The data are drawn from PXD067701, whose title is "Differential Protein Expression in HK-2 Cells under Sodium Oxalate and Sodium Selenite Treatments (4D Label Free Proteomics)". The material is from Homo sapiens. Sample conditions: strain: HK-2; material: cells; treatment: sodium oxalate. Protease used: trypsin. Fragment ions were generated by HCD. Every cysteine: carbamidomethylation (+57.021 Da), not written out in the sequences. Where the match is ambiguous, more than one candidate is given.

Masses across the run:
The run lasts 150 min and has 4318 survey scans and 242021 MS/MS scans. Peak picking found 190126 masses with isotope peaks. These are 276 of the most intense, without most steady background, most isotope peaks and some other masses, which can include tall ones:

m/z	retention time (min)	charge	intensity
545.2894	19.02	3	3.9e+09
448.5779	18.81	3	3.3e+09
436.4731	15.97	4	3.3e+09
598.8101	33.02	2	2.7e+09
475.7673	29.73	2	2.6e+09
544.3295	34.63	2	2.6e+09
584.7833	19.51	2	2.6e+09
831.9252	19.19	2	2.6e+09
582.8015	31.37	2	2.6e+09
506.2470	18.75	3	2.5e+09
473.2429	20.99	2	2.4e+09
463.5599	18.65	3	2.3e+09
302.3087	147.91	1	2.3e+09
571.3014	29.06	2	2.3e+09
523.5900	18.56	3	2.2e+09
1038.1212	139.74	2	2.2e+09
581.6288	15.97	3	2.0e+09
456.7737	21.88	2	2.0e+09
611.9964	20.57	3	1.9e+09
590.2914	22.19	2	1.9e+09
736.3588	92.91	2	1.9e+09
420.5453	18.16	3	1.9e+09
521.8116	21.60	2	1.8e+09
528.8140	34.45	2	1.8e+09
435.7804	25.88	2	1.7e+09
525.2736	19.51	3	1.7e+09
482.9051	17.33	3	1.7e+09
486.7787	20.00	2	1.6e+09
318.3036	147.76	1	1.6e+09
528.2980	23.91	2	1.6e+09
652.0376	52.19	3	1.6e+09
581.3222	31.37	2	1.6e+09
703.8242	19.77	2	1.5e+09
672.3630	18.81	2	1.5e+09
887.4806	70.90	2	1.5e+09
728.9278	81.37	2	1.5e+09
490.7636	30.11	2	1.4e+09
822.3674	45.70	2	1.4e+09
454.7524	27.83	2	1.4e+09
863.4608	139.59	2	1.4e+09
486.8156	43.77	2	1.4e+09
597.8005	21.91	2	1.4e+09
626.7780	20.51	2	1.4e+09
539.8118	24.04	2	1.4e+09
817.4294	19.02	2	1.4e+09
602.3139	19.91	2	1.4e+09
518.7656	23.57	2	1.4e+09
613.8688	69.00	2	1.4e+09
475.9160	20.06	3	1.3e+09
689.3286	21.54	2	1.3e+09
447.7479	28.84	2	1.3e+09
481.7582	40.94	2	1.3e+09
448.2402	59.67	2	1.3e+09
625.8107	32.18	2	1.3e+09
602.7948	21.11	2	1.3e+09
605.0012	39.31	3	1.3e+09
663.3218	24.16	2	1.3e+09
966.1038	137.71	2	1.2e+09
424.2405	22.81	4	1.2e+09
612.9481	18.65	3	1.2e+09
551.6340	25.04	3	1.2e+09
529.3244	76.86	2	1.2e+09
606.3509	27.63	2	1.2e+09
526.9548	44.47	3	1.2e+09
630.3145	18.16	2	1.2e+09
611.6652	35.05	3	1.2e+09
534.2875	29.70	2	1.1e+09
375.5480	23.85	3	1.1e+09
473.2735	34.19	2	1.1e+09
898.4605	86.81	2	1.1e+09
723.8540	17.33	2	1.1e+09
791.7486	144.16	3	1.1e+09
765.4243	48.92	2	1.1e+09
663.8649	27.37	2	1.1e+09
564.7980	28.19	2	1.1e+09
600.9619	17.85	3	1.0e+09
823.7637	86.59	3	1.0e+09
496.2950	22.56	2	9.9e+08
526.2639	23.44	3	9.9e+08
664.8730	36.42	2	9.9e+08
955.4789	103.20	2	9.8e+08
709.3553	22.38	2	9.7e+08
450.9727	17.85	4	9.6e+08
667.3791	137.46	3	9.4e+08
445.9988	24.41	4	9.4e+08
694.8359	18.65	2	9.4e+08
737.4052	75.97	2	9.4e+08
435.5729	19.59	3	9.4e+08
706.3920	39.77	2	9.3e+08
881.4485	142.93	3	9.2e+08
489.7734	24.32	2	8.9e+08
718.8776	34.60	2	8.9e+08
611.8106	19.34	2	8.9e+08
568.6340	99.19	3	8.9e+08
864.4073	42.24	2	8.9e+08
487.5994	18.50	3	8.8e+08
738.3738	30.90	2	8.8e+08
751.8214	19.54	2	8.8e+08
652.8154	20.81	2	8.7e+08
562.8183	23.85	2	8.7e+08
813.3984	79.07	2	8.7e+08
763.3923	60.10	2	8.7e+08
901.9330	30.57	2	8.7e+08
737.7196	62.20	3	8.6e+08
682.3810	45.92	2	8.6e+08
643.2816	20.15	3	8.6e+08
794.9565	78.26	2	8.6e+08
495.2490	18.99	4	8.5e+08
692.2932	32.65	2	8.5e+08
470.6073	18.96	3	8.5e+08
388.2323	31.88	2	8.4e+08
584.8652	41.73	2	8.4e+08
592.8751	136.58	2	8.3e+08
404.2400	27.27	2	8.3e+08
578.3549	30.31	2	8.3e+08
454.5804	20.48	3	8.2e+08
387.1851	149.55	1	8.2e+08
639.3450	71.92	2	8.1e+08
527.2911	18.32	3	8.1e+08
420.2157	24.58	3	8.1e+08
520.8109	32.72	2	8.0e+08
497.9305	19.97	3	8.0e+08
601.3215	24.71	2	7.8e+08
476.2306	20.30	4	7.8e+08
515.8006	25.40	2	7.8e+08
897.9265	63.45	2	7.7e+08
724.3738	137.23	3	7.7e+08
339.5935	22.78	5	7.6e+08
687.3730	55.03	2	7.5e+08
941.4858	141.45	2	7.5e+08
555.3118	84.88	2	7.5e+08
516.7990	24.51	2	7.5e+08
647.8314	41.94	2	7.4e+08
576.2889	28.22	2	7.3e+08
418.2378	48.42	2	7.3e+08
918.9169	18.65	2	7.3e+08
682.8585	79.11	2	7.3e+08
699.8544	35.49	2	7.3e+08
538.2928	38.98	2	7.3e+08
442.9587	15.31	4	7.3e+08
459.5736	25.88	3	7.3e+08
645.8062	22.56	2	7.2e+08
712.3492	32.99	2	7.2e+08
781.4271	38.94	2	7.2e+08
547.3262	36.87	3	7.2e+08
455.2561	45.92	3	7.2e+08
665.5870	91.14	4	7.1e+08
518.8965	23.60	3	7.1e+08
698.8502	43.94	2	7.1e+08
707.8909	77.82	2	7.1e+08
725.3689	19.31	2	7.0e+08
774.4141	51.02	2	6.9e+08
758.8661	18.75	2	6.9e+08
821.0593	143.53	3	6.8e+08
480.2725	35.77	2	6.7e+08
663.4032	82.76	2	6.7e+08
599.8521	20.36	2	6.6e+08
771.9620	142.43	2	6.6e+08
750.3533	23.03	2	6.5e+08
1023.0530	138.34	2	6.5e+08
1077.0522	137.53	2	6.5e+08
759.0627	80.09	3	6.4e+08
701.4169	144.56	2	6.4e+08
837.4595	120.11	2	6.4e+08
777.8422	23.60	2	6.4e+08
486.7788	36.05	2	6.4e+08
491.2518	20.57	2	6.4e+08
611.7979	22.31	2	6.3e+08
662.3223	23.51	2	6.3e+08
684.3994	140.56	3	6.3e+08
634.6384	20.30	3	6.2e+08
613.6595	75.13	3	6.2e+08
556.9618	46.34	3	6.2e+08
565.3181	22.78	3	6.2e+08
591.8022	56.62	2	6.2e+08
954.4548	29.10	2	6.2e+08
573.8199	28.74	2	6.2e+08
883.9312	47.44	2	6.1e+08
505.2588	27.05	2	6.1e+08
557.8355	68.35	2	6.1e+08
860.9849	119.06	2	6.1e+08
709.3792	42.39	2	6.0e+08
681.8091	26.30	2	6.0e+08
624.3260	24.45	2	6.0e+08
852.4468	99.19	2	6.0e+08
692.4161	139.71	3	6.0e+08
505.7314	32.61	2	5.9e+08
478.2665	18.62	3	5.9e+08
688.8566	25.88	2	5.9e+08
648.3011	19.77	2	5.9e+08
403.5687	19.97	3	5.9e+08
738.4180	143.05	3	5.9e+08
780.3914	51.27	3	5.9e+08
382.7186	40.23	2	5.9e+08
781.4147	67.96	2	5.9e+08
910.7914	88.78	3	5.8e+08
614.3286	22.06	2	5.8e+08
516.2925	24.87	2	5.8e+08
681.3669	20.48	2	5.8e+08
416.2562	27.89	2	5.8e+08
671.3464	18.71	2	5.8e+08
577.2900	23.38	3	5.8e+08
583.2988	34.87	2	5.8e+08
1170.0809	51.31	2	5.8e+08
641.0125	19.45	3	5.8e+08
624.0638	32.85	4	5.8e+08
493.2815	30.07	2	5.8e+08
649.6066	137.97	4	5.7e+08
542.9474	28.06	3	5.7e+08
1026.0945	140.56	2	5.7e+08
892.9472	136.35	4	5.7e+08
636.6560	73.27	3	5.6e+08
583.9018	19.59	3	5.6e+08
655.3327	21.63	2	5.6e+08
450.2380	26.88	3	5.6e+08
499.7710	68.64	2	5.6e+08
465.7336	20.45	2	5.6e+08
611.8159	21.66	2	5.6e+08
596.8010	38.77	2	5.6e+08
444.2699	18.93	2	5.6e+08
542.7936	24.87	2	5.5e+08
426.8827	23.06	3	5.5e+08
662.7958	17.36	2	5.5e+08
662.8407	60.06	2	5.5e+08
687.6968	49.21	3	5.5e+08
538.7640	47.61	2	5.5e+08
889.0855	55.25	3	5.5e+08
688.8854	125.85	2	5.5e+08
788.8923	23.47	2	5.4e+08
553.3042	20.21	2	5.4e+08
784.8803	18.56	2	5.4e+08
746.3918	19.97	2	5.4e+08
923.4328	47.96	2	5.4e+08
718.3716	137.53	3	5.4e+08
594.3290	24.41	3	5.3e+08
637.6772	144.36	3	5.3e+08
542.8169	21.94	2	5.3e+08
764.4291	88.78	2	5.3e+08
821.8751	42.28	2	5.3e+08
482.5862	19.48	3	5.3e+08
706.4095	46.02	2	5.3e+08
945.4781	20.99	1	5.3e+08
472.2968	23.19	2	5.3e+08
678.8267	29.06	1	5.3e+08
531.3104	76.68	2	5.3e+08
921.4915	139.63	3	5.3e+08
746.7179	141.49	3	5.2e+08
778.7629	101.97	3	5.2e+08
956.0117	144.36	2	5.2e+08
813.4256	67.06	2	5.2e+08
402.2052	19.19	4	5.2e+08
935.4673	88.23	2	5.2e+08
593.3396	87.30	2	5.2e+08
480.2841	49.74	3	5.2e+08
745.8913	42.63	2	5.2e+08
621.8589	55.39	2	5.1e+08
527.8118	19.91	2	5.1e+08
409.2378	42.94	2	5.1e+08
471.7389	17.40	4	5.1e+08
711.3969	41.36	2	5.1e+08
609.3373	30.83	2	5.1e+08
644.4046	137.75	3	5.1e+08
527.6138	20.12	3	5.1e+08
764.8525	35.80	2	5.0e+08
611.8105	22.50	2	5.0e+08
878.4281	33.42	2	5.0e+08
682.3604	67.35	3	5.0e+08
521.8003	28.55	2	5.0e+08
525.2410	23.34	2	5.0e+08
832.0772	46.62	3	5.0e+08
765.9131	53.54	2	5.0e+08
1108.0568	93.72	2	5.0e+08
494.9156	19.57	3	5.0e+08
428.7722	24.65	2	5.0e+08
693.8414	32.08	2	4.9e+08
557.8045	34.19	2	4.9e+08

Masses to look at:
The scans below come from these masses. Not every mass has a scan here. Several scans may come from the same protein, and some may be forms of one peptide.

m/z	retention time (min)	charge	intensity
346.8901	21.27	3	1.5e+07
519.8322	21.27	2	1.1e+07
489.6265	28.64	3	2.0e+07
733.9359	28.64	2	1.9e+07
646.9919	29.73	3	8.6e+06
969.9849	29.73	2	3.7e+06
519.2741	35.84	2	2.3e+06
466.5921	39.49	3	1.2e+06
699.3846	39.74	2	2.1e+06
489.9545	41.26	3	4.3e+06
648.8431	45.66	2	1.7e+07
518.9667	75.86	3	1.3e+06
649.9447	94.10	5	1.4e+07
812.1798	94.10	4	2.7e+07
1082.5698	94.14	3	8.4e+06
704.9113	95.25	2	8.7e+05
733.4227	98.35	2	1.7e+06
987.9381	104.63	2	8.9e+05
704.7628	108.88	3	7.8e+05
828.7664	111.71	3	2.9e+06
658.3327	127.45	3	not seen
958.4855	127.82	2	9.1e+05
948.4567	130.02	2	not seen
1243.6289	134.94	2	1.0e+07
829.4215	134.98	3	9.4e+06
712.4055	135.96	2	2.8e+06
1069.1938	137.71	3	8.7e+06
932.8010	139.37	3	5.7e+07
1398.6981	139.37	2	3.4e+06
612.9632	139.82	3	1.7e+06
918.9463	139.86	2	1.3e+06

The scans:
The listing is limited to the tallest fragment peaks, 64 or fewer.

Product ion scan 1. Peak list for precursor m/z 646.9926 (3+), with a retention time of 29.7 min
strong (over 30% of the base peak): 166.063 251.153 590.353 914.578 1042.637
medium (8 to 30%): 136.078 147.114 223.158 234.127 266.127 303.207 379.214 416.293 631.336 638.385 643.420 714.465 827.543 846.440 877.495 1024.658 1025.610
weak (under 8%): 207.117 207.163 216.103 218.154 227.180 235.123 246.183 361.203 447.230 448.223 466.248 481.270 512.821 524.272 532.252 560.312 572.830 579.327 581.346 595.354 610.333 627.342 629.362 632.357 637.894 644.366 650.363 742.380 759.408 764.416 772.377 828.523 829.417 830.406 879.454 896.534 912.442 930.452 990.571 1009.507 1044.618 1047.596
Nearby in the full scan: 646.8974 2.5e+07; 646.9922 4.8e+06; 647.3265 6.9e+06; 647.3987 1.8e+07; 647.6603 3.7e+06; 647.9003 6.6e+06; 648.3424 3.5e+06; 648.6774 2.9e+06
Ions assigned: y(1) at 147.114 | y(2) at 218.154 | y(4) at 447.230 | y(5) at 560.312 | y(6) at 631.336 | y(7) at 759.408 | y(8) at 846.440 | y(9) at 1009.507 | b(2) at 235.123 | b(4) at 481.270 | b(6) at 772.377 | b(8) at 930.452 | y(7)-NH3 at 742.380 | y(8)-NH3 at 829.417 | b(8)-H2O at 912.442 | imm Y at 136.078
Call: HPVFYQGTYSQALNDAK - fairly high

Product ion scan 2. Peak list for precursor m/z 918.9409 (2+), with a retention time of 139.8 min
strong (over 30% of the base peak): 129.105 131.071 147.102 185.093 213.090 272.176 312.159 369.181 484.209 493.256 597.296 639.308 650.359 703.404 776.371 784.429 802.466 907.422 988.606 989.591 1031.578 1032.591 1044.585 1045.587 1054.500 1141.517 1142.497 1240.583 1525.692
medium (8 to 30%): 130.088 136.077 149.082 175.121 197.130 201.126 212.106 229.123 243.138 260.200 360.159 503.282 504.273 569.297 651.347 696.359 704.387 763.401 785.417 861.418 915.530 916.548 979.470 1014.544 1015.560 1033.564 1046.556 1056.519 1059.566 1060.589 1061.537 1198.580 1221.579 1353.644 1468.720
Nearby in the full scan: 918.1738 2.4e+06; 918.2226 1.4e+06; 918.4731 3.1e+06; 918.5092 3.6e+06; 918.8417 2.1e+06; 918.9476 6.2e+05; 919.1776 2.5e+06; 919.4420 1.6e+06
Ions assigned: y(5) at 639.308 | y(6) at 776.371 | y(7) at 907.422 | y(8) at 1054.500 | y(9) at 1141.517 | y(10) at 1240.583 | y(11) at 1353.644 | y(12) at 1468.720 | y(13) at 1525.692 | y(15)(2+) at 861.418 | b(2) at 213.090 | b(3) at 312.159 | b(4) at 369.181 | b(5) at 484.209 | b(6) at 597.296 | b(7) at 696.359 | b(11) at 1198.580 | y(1)-H2O at 129.105 | y(1)-NH3 at 130.088 | a(2) at 185.093 | a(6) at 569.297
Call: DPVGDIVSFMHSFEEK - high

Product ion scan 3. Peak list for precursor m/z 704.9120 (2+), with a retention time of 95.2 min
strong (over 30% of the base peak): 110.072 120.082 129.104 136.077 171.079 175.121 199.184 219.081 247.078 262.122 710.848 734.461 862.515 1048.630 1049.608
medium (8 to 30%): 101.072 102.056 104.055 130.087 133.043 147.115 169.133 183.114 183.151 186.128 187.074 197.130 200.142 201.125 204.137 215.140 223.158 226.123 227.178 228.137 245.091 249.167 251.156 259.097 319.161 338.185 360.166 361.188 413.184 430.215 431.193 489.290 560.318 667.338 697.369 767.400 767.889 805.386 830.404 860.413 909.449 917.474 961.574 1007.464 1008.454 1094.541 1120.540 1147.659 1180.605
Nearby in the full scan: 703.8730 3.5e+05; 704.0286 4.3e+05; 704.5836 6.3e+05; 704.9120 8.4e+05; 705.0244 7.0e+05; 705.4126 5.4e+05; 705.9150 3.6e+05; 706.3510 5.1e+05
Ions assigned: y(1) at 175.121 | y(2) at 338.185 | y(6) at 734.461 | y(7) at 862.515 | y(8) at 961.574 | y(9) at 1048.630 | b(2) at 262.122 | b(3) at 361.188 | b(2)-NH3 at 245.091 | b(4)-H2O at 430.215 | b(4)-NH3 at 431.193 | imm Q at 101.072 | imm F at 120.082 | imm Y at 136.077
Call: FNVSVQGIIIYR - high

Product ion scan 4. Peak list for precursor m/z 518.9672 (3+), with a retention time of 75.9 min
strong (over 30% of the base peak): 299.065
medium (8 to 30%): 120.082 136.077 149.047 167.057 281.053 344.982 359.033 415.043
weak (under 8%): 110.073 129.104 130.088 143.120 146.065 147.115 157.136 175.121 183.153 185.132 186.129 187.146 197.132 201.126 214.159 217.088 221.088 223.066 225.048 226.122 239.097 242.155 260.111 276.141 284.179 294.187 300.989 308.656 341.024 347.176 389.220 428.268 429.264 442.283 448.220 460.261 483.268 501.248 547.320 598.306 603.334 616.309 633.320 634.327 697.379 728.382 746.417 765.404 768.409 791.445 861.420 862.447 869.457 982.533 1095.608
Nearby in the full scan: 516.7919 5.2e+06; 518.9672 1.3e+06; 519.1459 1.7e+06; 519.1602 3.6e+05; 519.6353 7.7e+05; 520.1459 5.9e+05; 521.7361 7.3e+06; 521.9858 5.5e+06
Ions assigned: y(1) at 147.115 | y(2) at 284.179 | y(4) at 483.268 | y(5) at 598.306 | y(6) at 697.379 | y(7) at 768.409 | y(8) at 869.457 | y(9) at 982.533 | y(10) at 1095.608 | b(2) at 185.132 | b(4) at 460.261 | y(1)-H2O at 129.104 | y(1)-NH3 at 130.088 | y(11)-H2O(2+) at 603.334 | a(2) at 157.136 | imm H at 110.073 | imm F at 120.082
Call: IAFQILTAVDQAHK - high

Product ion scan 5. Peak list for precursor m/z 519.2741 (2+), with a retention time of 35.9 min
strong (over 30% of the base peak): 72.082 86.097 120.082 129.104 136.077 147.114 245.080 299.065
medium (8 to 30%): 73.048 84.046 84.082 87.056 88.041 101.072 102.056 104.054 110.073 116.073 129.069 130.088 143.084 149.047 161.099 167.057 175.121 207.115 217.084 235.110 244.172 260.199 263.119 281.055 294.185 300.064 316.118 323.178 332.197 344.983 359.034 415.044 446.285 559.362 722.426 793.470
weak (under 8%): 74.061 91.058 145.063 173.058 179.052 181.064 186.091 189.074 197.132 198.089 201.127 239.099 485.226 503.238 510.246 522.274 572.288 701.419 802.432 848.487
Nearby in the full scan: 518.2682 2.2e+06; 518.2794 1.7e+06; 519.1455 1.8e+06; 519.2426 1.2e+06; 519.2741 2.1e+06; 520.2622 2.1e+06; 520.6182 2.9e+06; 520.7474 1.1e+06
Ions assigned: y(1) at 175.121 | y(5) at 559.362 | y(6) at 722.426 | y(7) at 793.470 | b(2) at 245.080 | b(3) at 316.118 | a(1) at 88.041 | a(2) at 217.084 | imm E-H2O at 84.046 | imm L/I at 86.097 | imm E at 102.056 | imm Y at 136.077
Call: DEAYLASLR - high

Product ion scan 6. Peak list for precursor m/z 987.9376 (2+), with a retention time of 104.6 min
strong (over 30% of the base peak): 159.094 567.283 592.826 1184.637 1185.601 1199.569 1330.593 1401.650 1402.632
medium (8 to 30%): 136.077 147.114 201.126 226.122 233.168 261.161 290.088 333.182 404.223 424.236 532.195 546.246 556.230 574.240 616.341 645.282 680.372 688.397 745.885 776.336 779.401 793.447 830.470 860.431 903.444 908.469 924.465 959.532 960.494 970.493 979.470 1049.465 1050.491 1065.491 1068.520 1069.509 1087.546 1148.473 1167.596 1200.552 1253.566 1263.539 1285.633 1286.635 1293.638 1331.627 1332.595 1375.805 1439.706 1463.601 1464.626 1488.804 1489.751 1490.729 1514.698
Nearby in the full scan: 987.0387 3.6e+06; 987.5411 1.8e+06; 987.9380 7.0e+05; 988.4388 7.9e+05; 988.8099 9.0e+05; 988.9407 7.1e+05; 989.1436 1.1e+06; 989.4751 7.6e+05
Ions assigned: y(1) at 147.114 | y(3) at 333.182 | y(4) at 404.223 | y(5) at 567.283 | y(6) at 680.372 | y(7) at 793.447 | y(8) at 908.469 | y(9) at 1068.520 | y(10) at 1199.569 | y(11) at 1330.593 | y(12) at 1401.650 | y(13) at 1514.698 | b(6) at 574.240 | b(7) at 645.282 | y(9)-H2O at 1050.491 | b(6)-H2O at 556.230 | imm Y at 136.077
Call: GGGCELAMMCDIIYAGEK - high

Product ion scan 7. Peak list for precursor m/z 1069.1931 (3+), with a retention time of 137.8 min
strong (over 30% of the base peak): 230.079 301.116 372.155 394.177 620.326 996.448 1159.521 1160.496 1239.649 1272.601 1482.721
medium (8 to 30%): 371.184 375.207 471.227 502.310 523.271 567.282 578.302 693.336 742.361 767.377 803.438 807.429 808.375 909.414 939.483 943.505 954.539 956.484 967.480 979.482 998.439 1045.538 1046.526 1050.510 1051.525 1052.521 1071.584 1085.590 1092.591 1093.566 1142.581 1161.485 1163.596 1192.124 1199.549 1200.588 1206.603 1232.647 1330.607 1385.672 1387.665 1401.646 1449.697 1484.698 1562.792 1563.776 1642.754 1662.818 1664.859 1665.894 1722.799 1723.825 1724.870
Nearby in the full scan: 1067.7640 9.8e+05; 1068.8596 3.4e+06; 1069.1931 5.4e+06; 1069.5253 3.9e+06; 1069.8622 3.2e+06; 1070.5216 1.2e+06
Ions assigned: y(3) at 394.177 | y(5) at 578.302 | y(6) at 693.336 | y(8) at 909.414 | y(9) at 996.448 | y(10) at 1159.521 | y(11) at 1272.601 | y(12) at 1385.672 | y(13) at 1482.721 | y(14) at 1642.754 | b(2) at 230.079 | b(3) at 301.116 | b(4) at 372.155 | b(5) at 471.227 | b(10) at 956.484 | b(12) at 1206.603 | b(14) at 1449.697 | b(15) at 1562.792 | b(16) at 1722.799
Call: DNAAVDGISLHLQDICPLLYSTDDAICSK as its M+1 isotope - fairly high

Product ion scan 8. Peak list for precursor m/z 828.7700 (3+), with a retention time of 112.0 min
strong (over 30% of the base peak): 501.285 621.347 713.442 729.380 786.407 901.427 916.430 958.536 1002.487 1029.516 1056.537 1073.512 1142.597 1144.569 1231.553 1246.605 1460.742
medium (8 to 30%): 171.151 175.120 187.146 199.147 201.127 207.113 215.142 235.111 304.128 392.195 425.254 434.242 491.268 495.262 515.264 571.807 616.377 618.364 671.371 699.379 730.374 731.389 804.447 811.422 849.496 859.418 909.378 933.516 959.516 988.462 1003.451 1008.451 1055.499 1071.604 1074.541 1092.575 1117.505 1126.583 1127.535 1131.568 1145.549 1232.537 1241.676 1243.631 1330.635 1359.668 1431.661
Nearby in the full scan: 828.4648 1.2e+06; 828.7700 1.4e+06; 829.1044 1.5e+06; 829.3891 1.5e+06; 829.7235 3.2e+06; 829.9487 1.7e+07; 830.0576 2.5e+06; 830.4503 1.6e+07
Ions assigned: y(1) at 175.120 | y(4) at 515.264 | y(5) at 671.371 | y(9) at 1142.597 | y(9)(2+) at 571.807 | y(10) at 1243.631 | b(2) at 215.142 | b(6) at 699.379 | b(10) at 1073.512 | b(11) at 1144.569 | y(20)-H2O(2+) at 1126.583 | b(10)-H2O at 1055.499 | b(11)-NH3 at 1127.535 | a(2) at 187.146
Call: LTLNAWESGTAPTDSRLRPDQR - low

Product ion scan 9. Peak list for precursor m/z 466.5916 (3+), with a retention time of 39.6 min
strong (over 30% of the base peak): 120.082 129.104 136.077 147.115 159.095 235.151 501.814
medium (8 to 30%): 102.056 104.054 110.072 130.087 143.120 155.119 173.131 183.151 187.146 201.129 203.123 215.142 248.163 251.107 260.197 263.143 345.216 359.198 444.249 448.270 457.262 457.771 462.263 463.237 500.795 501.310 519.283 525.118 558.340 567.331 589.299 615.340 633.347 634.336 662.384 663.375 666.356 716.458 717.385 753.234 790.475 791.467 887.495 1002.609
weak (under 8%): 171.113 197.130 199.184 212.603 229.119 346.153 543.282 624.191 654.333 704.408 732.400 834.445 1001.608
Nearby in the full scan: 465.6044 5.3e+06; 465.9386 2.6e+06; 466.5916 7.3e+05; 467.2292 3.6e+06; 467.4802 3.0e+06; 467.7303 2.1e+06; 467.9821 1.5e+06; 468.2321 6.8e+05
Ions assigned: y(1) at 147.115 | y(4) at 462.263 | y(5) at 519.283 | y(6) at 666.356 | b(4) at 463.237 | b(6) at 633.347 | b(7) at 732.400 | y(1)-H2O at 129.104 | y(1)-NH3 at 130.087 | y(4)-H2O at 444.249 | b(3)-H2O at 346.153 | b(6)-H2O at 615.340 | imm E at 102.056 | imm H at 110.072 | imm F at 120.082
Call: HPEVIGVFGESVK - high

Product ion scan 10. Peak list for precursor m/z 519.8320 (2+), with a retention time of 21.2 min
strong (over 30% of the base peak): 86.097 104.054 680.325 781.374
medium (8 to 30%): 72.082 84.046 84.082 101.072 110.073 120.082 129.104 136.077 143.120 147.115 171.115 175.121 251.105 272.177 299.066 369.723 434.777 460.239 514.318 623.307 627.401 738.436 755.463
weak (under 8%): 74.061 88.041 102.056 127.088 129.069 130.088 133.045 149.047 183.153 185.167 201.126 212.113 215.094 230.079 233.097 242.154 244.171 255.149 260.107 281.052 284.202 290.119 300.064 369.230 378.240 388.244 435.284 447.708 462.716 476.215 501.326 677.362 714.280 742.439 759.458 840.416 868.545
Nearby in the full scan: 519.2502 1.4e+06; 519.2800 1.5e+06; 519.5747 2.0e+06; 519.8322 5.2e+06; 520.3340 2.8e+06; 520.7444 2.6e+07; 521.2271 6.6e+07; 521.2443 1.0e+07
Ions assigned: y(1) at 147.115 | y(2) at 244.171 | y(4) at 514.318 | y(5) at 627.401 | y(6) at 755.463 | y(7) at 868.545 | y(7)(2+) at 434.777 | b(2) at 171.115 | b(3) at 284.202 | y(1)-H2O at 129.104 | y(1)-NH3 at 130.088 | y(6)-NH3 at 738.436 | y(6)-NH3(2+) at 369.723 | a(2) at 143.120 | imm Q-NH3 at 84.046 | imm K-NH3 at 84.082 | imm L/I at 86.097 | imm Q at 101.072
Call: GLIQLNRPK - high

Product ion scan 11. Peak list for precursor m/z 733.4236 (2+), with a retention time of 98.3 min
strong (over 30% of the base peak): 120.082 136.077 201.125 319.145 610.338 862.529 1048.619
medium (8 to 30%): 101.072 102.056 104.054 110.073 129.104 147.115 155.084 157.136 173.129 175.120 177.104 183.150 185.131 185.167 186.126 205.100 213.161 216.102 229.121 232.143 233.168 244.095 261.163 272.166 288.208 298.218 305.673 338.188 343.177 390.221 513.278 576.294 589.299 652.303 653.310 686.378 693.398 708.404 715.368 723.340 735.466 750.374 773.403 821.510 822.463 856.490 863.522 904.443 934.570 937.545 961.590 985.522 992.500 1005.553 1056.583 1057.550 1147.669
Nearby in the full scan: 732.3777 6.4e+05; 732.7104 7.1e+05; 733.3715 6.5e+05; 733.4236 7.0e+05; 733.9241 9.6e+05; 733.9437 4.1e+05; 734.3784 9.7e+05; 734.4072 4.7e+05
Relative to scan 3, the neutral mass is about 57.02 Da heavier. Recurring here: that scan's y(1), y(2), y(7), y(8) and y(9). Moved by the same mass: scan 3's b(2) to 319.145 (b(3) here).
Ions assigned: y(1) at 175.120 | y(2) at 338.188 | y(7) at 862.529 | y(8) at 961.590 | y(9) at 1048.619 | y(10) at 1147.669 | b(2) at 205.100 | b(3) at 319.145 | a(2) at 177.104 | imm Q at 101.072 | imm F at 120.082 | imm Y at 136.077
Call: GFNVSVQGIIIYR - high

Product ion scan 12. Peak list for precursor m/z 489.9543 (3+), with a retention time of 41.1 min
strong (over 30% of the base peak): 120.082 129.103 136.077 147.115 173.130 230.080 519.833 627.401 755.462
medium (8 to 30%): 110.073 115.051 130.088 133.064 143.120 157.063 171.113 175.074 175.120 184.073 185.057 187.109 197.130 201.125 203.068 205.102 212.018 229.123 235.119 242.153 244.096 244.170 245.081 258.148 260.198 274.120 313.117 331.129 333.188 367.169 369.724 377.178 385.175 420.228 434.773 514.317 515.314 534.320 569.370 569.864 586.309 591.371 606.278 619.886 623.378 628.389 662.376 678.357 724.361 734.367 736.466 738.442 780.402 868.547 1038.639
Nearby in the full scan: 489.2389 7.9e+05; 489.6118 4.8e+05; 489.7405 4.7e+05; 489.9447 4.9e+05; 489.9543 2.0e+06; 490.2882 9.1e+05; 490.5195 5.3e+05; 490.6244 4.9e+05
Against scan 10, the neutral mass is about 429.19 Da heavier. Shared peaks include scan 10's y(1), y(2), y(4), y(5), y(6), y(7) and y(7)(2+).
Ions assigned: y(1) at 147.115 | y(2) at 244.170 | y(4) at 514.317 | y(5) at 627.401 | y(6) at 755.462 | y(7) at 868.547 | y(7)(2+) at 434.773 | y(9)(2+) at 519.833 | y(10)(2+) at 569.370 | y(11)(2+) at 619.886 | b(2) at 230.080 | b(3) at 331.129 | y(1)-H2O at 129.103 | y(1)-NH3 at 130.088 | y(6)-NH3 at 738.442 | y(6)-NH3(2+) at 369.724 | b(3)-H2O at 313.117 | internal TVG at 258.148
Call: NN[Deamidated]TVGLIQLNRPK - low; else N[Deamidated]NTVGLIQLNRPK - low

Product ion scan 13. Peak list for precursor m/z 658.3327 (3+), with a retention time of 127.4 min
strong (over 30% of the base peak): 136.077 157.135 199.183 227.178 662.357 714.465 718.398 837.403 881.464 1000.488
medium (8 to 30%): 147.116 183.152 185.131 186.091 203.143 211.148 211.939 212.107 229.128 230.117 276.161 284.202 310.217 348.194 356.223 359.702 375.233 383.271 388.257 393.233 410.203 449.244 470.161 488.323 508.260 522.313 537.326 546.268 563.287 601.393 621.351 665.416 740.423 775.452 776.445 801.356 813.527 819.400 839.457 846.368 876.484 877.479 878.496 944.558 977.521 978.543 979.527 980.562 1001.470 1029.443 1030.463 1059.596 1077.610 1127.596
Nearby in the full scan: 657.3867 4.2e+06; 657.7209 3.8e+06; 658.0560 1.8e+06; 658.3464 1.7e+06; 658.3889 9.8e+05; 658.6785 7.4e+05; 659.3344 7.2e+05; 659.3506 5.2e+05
Ions assigned: y(3) at 393.233 | y(4) at 508.260 | y(5) at 621.351 | y(6) at 718.398 | y(6)(2+) at 359.702 | y(7) at 881.464 | y(9) at 1127.596 | b(3) at 186.091 | y(2)-NH3 at 229.128 | internal GAT-H2O at 212.107 | internal GAT at 230.117 | imm Y at 136.077
Call: GGAAGATSLCFVYPLDFAR - fairly high

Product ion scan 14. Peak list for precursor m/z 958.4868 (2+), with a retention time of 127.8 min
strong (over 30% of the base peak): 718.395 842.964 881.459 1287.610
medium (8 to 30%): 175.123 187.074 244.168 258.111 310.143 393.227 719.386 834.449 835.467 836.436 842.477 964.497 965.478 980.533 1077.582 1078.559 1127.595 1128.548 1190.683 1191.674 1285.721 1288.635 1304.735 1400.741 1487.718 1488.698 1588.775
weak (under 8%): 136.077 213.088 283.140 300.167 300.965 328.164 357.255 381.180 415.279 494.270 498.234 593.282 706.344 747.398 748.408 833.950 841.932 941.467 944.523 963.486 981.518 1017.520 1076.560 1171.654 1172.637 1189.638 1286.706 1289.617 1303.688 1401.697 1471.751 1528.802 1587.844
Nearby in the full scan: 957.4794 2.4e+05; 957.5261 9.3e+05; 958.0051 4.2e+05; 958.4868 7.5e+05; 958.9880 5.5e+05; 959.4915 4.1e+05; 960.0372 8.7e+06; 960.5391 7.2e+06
Relative to scan 13, the neutral mass is about 57.02 Da lighter. The peaks in common include scan 13's y(3), y(6), y(7) and y(9).
Ions assigned: y(1) at 175.123 | y(3) at 393.227 | y(6) at 718.395 | y(7) at 881.459 | y(8) at 980.533 | y(9) at 1127.595 | y(10) at 1287.610 | y(12) at 1487.718 | y(13) at 1588.775 | b(5) at 328.164 | y(8)-NH3 at 963.486 | b(7)-H2O at 498.234 | a(5) at 300.167 | imm Y at 136.077
Call: GAAGATSLCFVYPLDFAR - fairly high

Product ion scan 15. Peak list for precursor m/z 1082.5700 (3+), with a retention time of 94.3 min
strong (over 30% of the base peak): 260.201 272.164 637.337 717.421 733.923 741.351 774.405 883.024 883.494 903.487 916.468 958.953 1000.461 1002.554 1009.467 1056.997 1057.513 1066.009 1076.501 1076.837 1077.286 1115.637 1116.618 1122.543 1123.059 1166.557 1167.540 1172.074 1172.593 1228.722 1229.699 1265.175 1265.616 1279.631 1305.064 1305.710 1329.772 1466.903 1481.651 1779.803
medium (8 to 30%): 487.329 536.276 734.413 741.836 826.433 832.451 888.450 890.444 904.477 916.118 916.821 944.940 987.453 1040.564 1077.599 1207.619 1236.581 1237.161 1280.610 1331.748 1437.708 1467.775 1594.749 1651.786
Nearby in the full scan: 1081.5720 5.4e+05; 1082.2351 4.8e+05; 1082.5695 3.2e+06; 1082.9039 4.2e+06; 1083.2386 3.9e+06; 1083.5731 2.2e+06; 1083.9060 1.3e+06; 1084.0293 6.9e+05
Ions assigned: y(2) at 260.201 | y(4) at 487.329 | y(6) at 717.421 | y(7) at 832.451 | y(8) at 903.487 | y(9) at 1002.554 | y(10) at 1115.637 | y(11) at 1228.722 | y(12) at 1329.772 | y(13)(2+) at 733.923 | y(19)(2+) at 1040.564 | b(3) at 272.164 | b(6) at 637.337 | b(7) at 774.405 | b(8) at 888.450 | b(11) at 1279.631 | b(13) at 1481.651 | b(13)(2+) at 741.351 | b(14) at 1594.749 | b(15) at 1651.786 | b(16) at 1779.803 | b(17)(2+) at 958.953 | b(18)(2+) at 1009.467 | b(19)(2+) at 1066.009 | b(20)(2+) at 1122.543 | b(21)(2+) at 1172.074 | b(22)(2+) at 1207.619 | b(18)-H2O(2+) at 1000.461 | b(19)-H2O(2+) at 1056.997 | b(19)-NH3(2+) at 1057.513
Call: TAVIDHHNYDISDLGQHTLIVADTENLLK - high

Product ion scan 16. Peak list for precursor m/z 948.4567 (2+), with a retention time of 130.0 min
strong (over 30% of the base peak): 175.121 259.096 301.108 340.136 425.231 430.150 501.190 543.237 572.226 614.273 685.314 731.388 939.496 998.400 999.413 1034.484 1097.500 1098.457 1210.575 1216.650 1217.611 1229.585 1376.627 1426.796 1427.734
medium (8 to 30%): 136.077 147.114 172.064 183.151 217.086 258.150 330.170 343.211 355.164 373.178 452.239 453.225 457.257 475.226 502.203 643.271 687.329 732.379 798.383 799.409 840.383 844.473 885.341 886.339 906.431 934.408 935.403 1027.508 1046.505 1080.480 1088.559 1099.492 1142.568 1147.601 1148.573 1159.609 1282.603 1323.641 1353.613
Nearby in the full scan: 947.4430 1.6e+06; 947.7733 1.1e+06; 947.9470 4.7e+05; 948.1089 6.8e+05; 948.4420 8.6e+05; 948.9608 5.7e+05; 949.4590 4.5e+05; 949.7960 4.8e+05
Ions assigned: y(1) at 147.114 | y(9) at 1027.508 | y(10) at 1142.568 | y(11) at 1229.585 | y(12) at 1376.627 | b(3) at 258.150 | b(4) at 373.178 | b(4)-H2O at 355.164
Call: GSLDFFSDSFFNSAVQK - medium

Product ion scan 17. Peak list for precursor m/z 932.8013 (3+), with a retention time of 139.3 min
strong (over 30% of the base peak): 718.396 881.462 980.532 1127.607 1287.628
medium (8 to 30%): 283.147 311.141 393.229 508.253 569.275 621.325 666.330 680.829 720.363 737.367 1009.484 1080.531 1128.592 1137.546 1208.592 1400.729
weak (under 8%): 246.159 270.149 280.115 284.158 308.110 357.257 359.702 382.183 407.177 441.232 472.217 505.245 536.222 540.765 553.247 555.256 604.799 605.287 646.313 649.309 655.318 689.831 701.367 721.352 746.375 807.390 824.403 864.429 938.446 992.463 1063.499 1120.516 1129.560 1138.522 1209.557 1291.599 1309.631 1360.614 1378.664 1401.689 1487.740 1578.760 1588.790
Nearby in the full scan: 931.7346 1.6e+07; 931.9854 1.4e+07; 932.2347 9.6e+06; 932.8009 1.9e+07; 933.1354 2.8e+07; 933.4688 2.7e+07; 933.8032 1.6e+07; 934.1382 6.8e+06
Against scan 13, the neutral mass is about 823.41 Da heavier. The peaks in common include that scan's y(3), y(4), y(6), y(6)(2+), y(7) and y(9). Shifted by that mass: scan 13's b(3) to 1009.484 (b(11) here).
Ions assigned: y(2) at 246.159 | y(3) at 393.229 | y(4) at 508.253 | y(6) at 718.396 | y(6)(2+) at 359.702 | y(7) at 881.462 | y(7)(2+) at 441.232 | y(8) at 980.532 | y(9) at 1127.607 | y(10) at 1287.628 | y(11) at 1400.729 | y(12) at 1487.740 | y(13) at 1588.790 | b(2) at 311.141 | b(3) at 382.183 | b(5) at 553.247 | b(6) at 666.330 | b(7) at 737.367 | b(8) at 824.403 | b(10) at 938.446 | b(11) at 1009.484 | b(12) at 1080.531 | b(13) at 1137.546 | b(14) at 1208.592 | b(15) at 1309.631 | y(6)-NH3 at 701.367 | y(7)-NH3 at 864.429 | b(5)-NH3 at 536.222 | b(6)-NH3 at 649.309 | b(8)-NH3 at 807.390 | b(11)-NH3 at 992.463 | b(12)-NH3 at 1063.499 | b(13)-NH3 at 1120.516 | b(15)-H2O at 1291.599 | b(16)-H2O at 1378.664 | a(2) at 283.147 | internal CF-CO at 280.115 | internal CF at 308.110 | internal CFV at 407.177
Call: YFAGNLASGGAAGATSLCFVYPLDFAR - high

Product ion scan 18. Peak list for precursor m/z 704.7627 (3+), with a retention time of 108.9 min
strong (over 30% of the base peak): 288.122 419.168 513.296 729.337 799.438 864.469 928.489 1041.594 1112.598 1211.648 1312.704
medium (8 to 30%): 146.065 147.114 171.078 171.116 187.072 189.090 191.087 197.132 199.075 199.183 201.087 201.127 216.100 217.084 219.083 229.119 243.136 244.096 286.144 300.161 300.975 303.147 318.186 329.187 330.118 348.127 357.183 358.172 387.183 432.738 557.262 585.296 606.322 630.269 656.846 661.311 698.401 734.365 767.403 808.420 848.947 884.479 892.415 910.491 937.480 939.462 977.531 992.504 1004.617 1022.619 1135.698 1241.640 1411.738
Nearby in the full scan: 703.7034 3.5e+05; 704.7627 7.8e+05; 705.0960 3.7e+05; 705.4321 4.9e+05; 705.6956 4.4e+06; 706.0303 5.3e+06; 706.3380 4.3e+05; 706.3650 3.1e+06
Ions assigned: y(6) at 767.403 | y(7) at 864.469 | y(7)(2+) at 432.738 | y(8) at 977.531 | b(10) at 1022.619 | b(11) at 1135.698 | b(10)-H2O at 1004.617
Call: KPVIPVLSSTILPSTYQIR - low

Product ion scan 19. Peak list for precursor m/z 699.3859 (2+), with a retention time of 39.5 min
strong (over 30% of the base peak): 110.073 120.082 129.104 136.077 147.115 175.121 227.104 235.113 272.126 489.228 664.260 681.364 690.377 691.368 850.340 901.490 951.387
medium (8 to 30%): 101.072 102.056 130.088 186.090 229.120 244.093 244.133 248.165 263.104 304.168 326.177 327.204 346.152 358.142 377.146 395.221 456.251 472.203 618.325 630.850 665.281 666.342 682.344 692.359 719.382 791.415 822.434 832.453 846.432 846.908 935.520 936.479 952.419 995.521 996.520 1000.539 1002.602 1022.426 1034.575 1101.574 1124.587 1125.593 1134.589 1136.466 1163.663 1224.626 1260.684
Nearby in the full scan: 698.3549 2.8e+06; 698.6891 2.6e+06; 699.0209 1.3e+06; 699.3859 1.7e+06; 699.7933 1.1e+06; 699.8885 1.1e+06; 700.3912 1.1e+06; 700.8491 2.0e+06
Ions assigned: y(1) at 147.115 | y(6) at 666.342 | y(8) at 822.434 | y(9) at 935.520 | y(10) at 1034.575 | y(12) at 1260.684 | y(12)(2+) at 630.850 | b(9) at 936.479 | y(1)-H2O at 129.104 | y(1)-NH3 at 130.088 | b(3)-H2O at 346.152 | precursor-H2O(2+) at 690.377 | imm E at 102.056 | imm H at 110.073 | imm F at 120.082
Call: HPEVIGVFGESVK - high

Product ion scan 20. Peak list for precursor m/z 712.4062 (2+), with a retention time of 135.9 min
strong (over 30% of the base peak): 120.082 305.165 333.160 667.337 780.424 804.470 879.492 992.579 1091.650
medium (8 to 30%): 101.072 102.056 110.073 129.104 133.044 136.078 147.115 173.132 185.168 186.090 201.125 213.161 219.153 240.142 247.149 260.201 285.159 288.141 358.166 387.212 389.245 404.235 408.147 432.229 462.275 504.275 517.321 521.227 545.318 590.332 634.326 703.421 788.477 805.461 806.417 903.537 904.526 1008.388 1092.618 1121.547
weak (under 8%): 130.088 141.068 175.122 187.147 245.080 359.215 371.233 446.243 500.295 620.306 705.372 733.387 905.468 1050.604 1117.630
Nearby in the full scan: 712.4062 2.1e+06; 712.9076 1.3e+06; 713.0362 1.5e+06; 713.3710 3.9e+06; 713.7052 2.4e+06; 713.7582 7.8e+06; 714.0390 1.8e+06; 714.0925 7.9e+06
Ions assigned: y(1) at 147.115 | y(2) at 260.201 | y(3) at 389.245 | y(4) at 504.275 | y(5) at 667.337 | y(6) at 780.424 | y(7) at 879.492 | y(8) at 992.579 | y(9) at 1091.650 | b(3) at 186.090 | b(4) at 333.160 | b(5) at 432.229 | b(6) at 545.318 | y(1)-H2O at 129.104 | y(1)-NH3 at 130.088 | y(3)-H2O at 371.233 | a(4) at 305.165 | a(5) at 404.235 | a(6) at 517.321 | internal VL-CO at 185.168 | internal VL at 213.161 | internal FV-CO at 219.153 | internal DE at 245.080 | internal FV at 247.149 | internal DEI at 358.166 | internal YDE at 408.147 | imm E at 102.056 | imm F at 120.082 | imm Y at 136.078
Call: GGAFVLVLYDEIK - low; else GGAFVLVLYDELK - low

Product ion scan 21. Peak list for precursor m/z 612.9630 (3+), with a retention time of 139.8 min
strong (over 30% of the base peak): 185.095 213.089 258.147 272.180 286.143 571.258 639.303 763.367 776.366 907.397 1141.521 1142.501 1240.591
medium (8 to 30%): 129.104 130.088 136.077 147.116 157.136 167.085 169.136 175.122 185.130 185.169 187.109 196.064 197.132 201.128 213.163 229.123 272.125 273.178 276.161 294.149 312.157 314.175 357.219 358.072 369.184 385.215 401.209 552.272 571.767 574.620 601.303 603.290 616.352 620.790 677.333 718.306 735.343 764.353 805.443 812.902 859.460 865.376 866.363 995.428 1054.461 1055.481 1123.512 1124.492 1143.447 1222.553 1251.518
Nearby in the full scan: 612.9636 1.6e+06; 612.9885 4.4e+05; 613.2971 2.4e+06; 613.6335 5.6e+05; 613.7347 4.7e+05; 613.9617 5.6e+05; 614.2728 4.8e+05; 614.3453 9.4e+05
Same neutral mass as scan 2, in a different charge state and at about the same time. Recurring here: that scan's b(2), b(3), b(4), y(5), y(6), y(9) and y(10).
Ions assigned: y(1) at 147.116 | y(2) at 276.161 | y(4) at 552.272 | y(5) at 639.303 | y(6) at 776.366 | y(7) at 907.397 | y(8) at 1054.461 | y(9) at 1141.521 | y(9)(2+) at 571.258 | y(10) at 1240.591 | y(10)(2+) at 620.790 | y(11)(2+) at 677.333 | y(13)(2+) at 763.367 | y(14)(2+) at 812.902 | y(15)(3+) at 574.620 | b(2) at 213.089 | b(3) at 312.157 | b(4) at 369.184 | y(1)-H2O at 129.104 | y(1)-NH3 at 130.088 | y(2)-H2O at 258.147 | y(9)-H2O at 1123.512 | y(9)-NH3 at 1124.492 | y(10)-H2O at 1222.553 | b(3)-H2O at 294.149 | a(2) at 185.095 | internal PV-CO at 169.136 | internal IV-CO at 185.169 | internal VS at 187.109 | internal PV at 197.132 | internal IV at 213.163 | internal DI at 229.123 | internal VGD at 272.125 | internal GDI at 286.143 | internal VGDI at 385.215
Call: DPVGDIVSFMHSFEEK - high

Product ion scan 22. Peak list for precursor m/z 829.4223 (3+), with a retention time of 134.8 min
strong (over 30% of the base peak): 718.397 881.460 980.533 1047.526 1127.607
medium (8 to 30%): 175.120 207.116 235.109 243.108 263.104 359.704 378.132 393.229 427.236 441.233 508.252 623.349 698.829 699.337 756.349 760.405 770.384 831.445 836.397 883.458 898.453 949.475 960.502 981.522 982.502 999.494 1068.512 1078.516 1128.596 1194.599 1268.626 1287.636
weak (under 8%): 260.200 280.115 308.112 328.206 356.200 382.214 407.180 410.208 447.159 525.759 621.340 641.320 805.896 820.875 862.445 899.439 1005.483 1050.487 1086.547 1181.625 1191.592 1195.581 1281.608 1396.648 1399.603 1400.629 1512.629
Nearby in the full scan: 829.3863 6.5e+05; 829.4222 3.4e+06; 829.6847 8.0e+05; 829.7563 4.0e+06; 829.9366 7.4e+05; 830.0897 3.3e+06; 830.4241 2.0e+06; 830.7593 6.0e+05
Relative to scan 17, the neutral mass is about 310.14 Da lighter. Recurring here: that scan's y(4), y(6), y(6)(2+), y(7), y(7)(2+), y(8), y(9) and y(10). Moved by the same mass: that scan's b(5) to 243.108 (b(3) here), b(6) to 356.200 (b(4) here), b(7) to 427.236 (b(5) here), b(11) to 699.337 (b(9) here), b(12) to 770.384 (b(10) here).
Ions assigned: y(1) at 175.120 | y(3) at 393.229 | y(4) at 508.252 | y(5) at 621.340 | y(6) at 718.397 | y(6)(2+) at 359.704 | y(7) at 881.460 | y(7)(2+) at 441.233 | y(8) at 980.533 | y(9) at 1127.607 | y(10) at 1287.636 | b(3) at 243.108 | b(4) at 356.200 | b(5) at 427.236 | b(9) at 699.337 | b(10) at 770.384 | b(12) at 898.453 | b(13) at 999.494 | b(14) at 1086.547 | y(18)-H2O(2+) at 949.475 | b(5)-NH3 at 410.208 | b(14)-H2O at 1068.512 | b(15)-H2O at 1181.625 | internal DF-CO at 235.109 | internal DF at 263.104 | internal CF-CO at 280.115 | internal CF at 308.112 | internal CFV at 407.180
Call: AGNLASGGAAGATSLCFVYPLDFAR - high

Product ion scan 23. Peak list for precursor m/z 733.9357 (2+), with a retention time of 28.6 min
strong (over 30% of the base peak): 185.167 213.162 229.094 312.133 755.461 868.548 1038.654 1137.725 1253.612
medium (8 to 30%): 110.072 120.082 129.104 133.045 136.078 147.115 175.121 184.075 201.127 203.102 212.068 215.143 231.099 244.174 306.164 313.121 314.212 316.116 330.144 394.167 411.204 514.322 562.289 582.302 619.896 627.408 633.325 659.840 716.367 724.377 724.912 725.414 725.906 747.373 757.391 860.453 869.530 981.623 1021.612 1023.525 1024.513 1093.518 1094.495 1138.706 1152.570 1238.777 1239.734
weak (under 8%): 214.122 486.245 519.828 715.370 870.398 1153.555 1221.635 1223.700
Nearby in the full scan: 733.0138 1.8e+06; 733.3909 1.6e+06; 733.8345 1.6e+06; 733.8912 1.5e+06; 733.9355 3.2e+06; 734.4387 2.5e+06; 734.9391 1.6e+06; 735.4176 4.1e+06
Compared with scan 10, the neutral mass is about 428.21 Da heavier. The peaks in common include that scan's y(1), y(5), y(6) and y(7).
Ions assigned: y(1) at 147.115 | y(5) at 627.408 | y(6) at 755.461 | y(7) at 868.548 | y(8) at 981.623 | y(9) at 1038.654 | y(9)(2+) at 519.828 | y(10) at 1137.725 | y(11) at 1238.777 | y(11)(2+) at 619.896 | b(2) at 229.094 | b(3) at 330.144 | b(11) at 1223.700 | y(1)-H2O at 129.104 | b(2)-NH3 at 212.068 | b(3)-H2O at 312.133 | b(3)-NH3 at 313.121 | b(4)-H2O at 411.204 | b(6)-NH3 at 582.302 | precursor-NH3(2+) at 725.414 | internal TV at 201.127
Call: NNTVGLIQLNRPK - high
Likely interfering peptide: VITEYLNAQESAK, 2+, precursor 733.39. Ions: b(2) at 213.162 | b(3) at 314.212 | y(5) at 562.289 | y(6) at 633.325 | y(7) at 747.373 | y(8) at 860.453 | y(9) at 1023.525 | y(10) at 1152.570 | y(11) at 1253.612

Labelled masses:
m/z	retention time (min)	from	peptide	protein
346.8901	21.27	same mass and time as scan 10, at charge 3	GLIQLNRPK	ECHS1
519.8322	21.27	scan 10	GLIQLNRPK	ECHS1
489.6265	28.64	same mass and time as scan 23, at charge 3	NNTVGLIQLNRPK	ECHS1
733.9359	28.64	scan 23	NNTVGLIQLNRPK	ECHS1
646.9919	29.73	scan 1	HPVFYQGTYSQALNDAK	FAF2
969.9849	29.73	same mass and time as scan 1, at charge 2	HPVFYQGTYSQALNDAK	FAF2
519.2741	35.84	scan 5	DEAYLASLR	FAF2
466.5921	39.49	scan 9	HPEVIGVFGESVK	TIMM21
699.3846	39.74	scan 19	HPEVIGVFGESVK	TIMM21
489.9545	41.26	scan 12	NN[Deamidated]TVGLIQLNRPK (site uncertain)	ECHS1
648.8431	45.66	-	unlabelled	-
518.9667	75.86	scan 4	IAFQILTAVDQAHK	PIK3R4
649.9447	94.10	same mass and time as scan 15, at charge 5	TAVIDHHNYDISDLGQHTLIVADTENLLK	DDOST
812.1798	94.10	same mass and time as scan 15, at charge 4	TAVIDHHNYDISDLGQHTLIVADTENLLK	DDOST
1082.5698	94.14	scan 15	TAVIDHHNYDISDLGQHTLIVADTENLLK	DDOST
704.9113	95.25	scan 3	FNVSVQGIIIYR	SLC25A5 (or a close relative)
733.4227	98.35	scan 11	GFNVSVQGIIIYR	SLC25A5 (or a close relative)
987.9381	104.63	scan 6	GGGCELAMMCDIIYAGEK	ECHS1
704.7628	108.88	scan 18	KPVIPVLSSTILPSTYQIR (uncertain)	PIK3R4, if the peptide is right
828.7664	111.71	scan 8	LTLNAWESGTAPTDSRLRPDQR (only a guess)	OSBP, if the peptide is right
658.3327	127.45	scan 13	GGAAGATSLCFVYPLDFAR	SLC25A5 (or a close relative)
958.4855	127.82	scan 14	GAAGATSLCFVYPLDFAR	SLC25A5 (or a close relative)
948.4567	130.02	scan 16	GSLDFFSDSFFNSAVQK (uncertain)	DDOST, if the peptide is right
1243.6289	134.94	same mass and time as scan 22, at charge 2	AGNLASGGAAGATSLCFVYPLDFAR	SLC25A5 (or a close relative)
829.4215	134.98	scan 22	AGNLASGGAAGATSLCFVYPLDFAR	SLC25A5 (or a close relative)
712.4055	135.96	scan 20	GGAFVLVLYDEIK (I or L uncertain)	SLC25A5 (or a close relative)
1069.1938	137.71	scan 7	DNAAVDGISLHLQDICPLLYSTDDAICSK as its M+1 isotope	-
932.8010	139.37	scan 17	YFAGNLASGGAAGATSLCFVYPLDFAR	SLC25A5 (or a close relative)
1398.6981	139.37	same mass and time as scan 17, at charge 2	YFAGNLASGGAAGATSLCFVYPLDFAR	SLC25A5 (or a close relative)
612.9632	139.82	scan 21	DPVGDIVSFMHSFEEK	FAF2
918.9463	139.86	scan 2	DPVGDIVSFMHSFEEK	FAF2

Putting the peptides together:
- Scans 1, 2, 5 and 21: 3 peptides of FAS-associated factor 2 (FAF2, Q96CS3). These scans cover residues 131-146, 151-167 and 294-302 of its 445 residues.
- Scans 3, 11, 13, 14, 17, 20 and 22: 7 peptides of ADP/ATP translocase 2 (SLC25A5, P05141). These scans cover residues 112-138, 176-188 and 283-295 of its 298 residues. Each could also come from a close relative.
- Scans 6, 10, 12 and 23: 3 peptides of Enoyl-CoA hydratase, mitochondrial (ECHS1, P30084). These scans cover residues 44-56 and 140-157 of its 290 residues.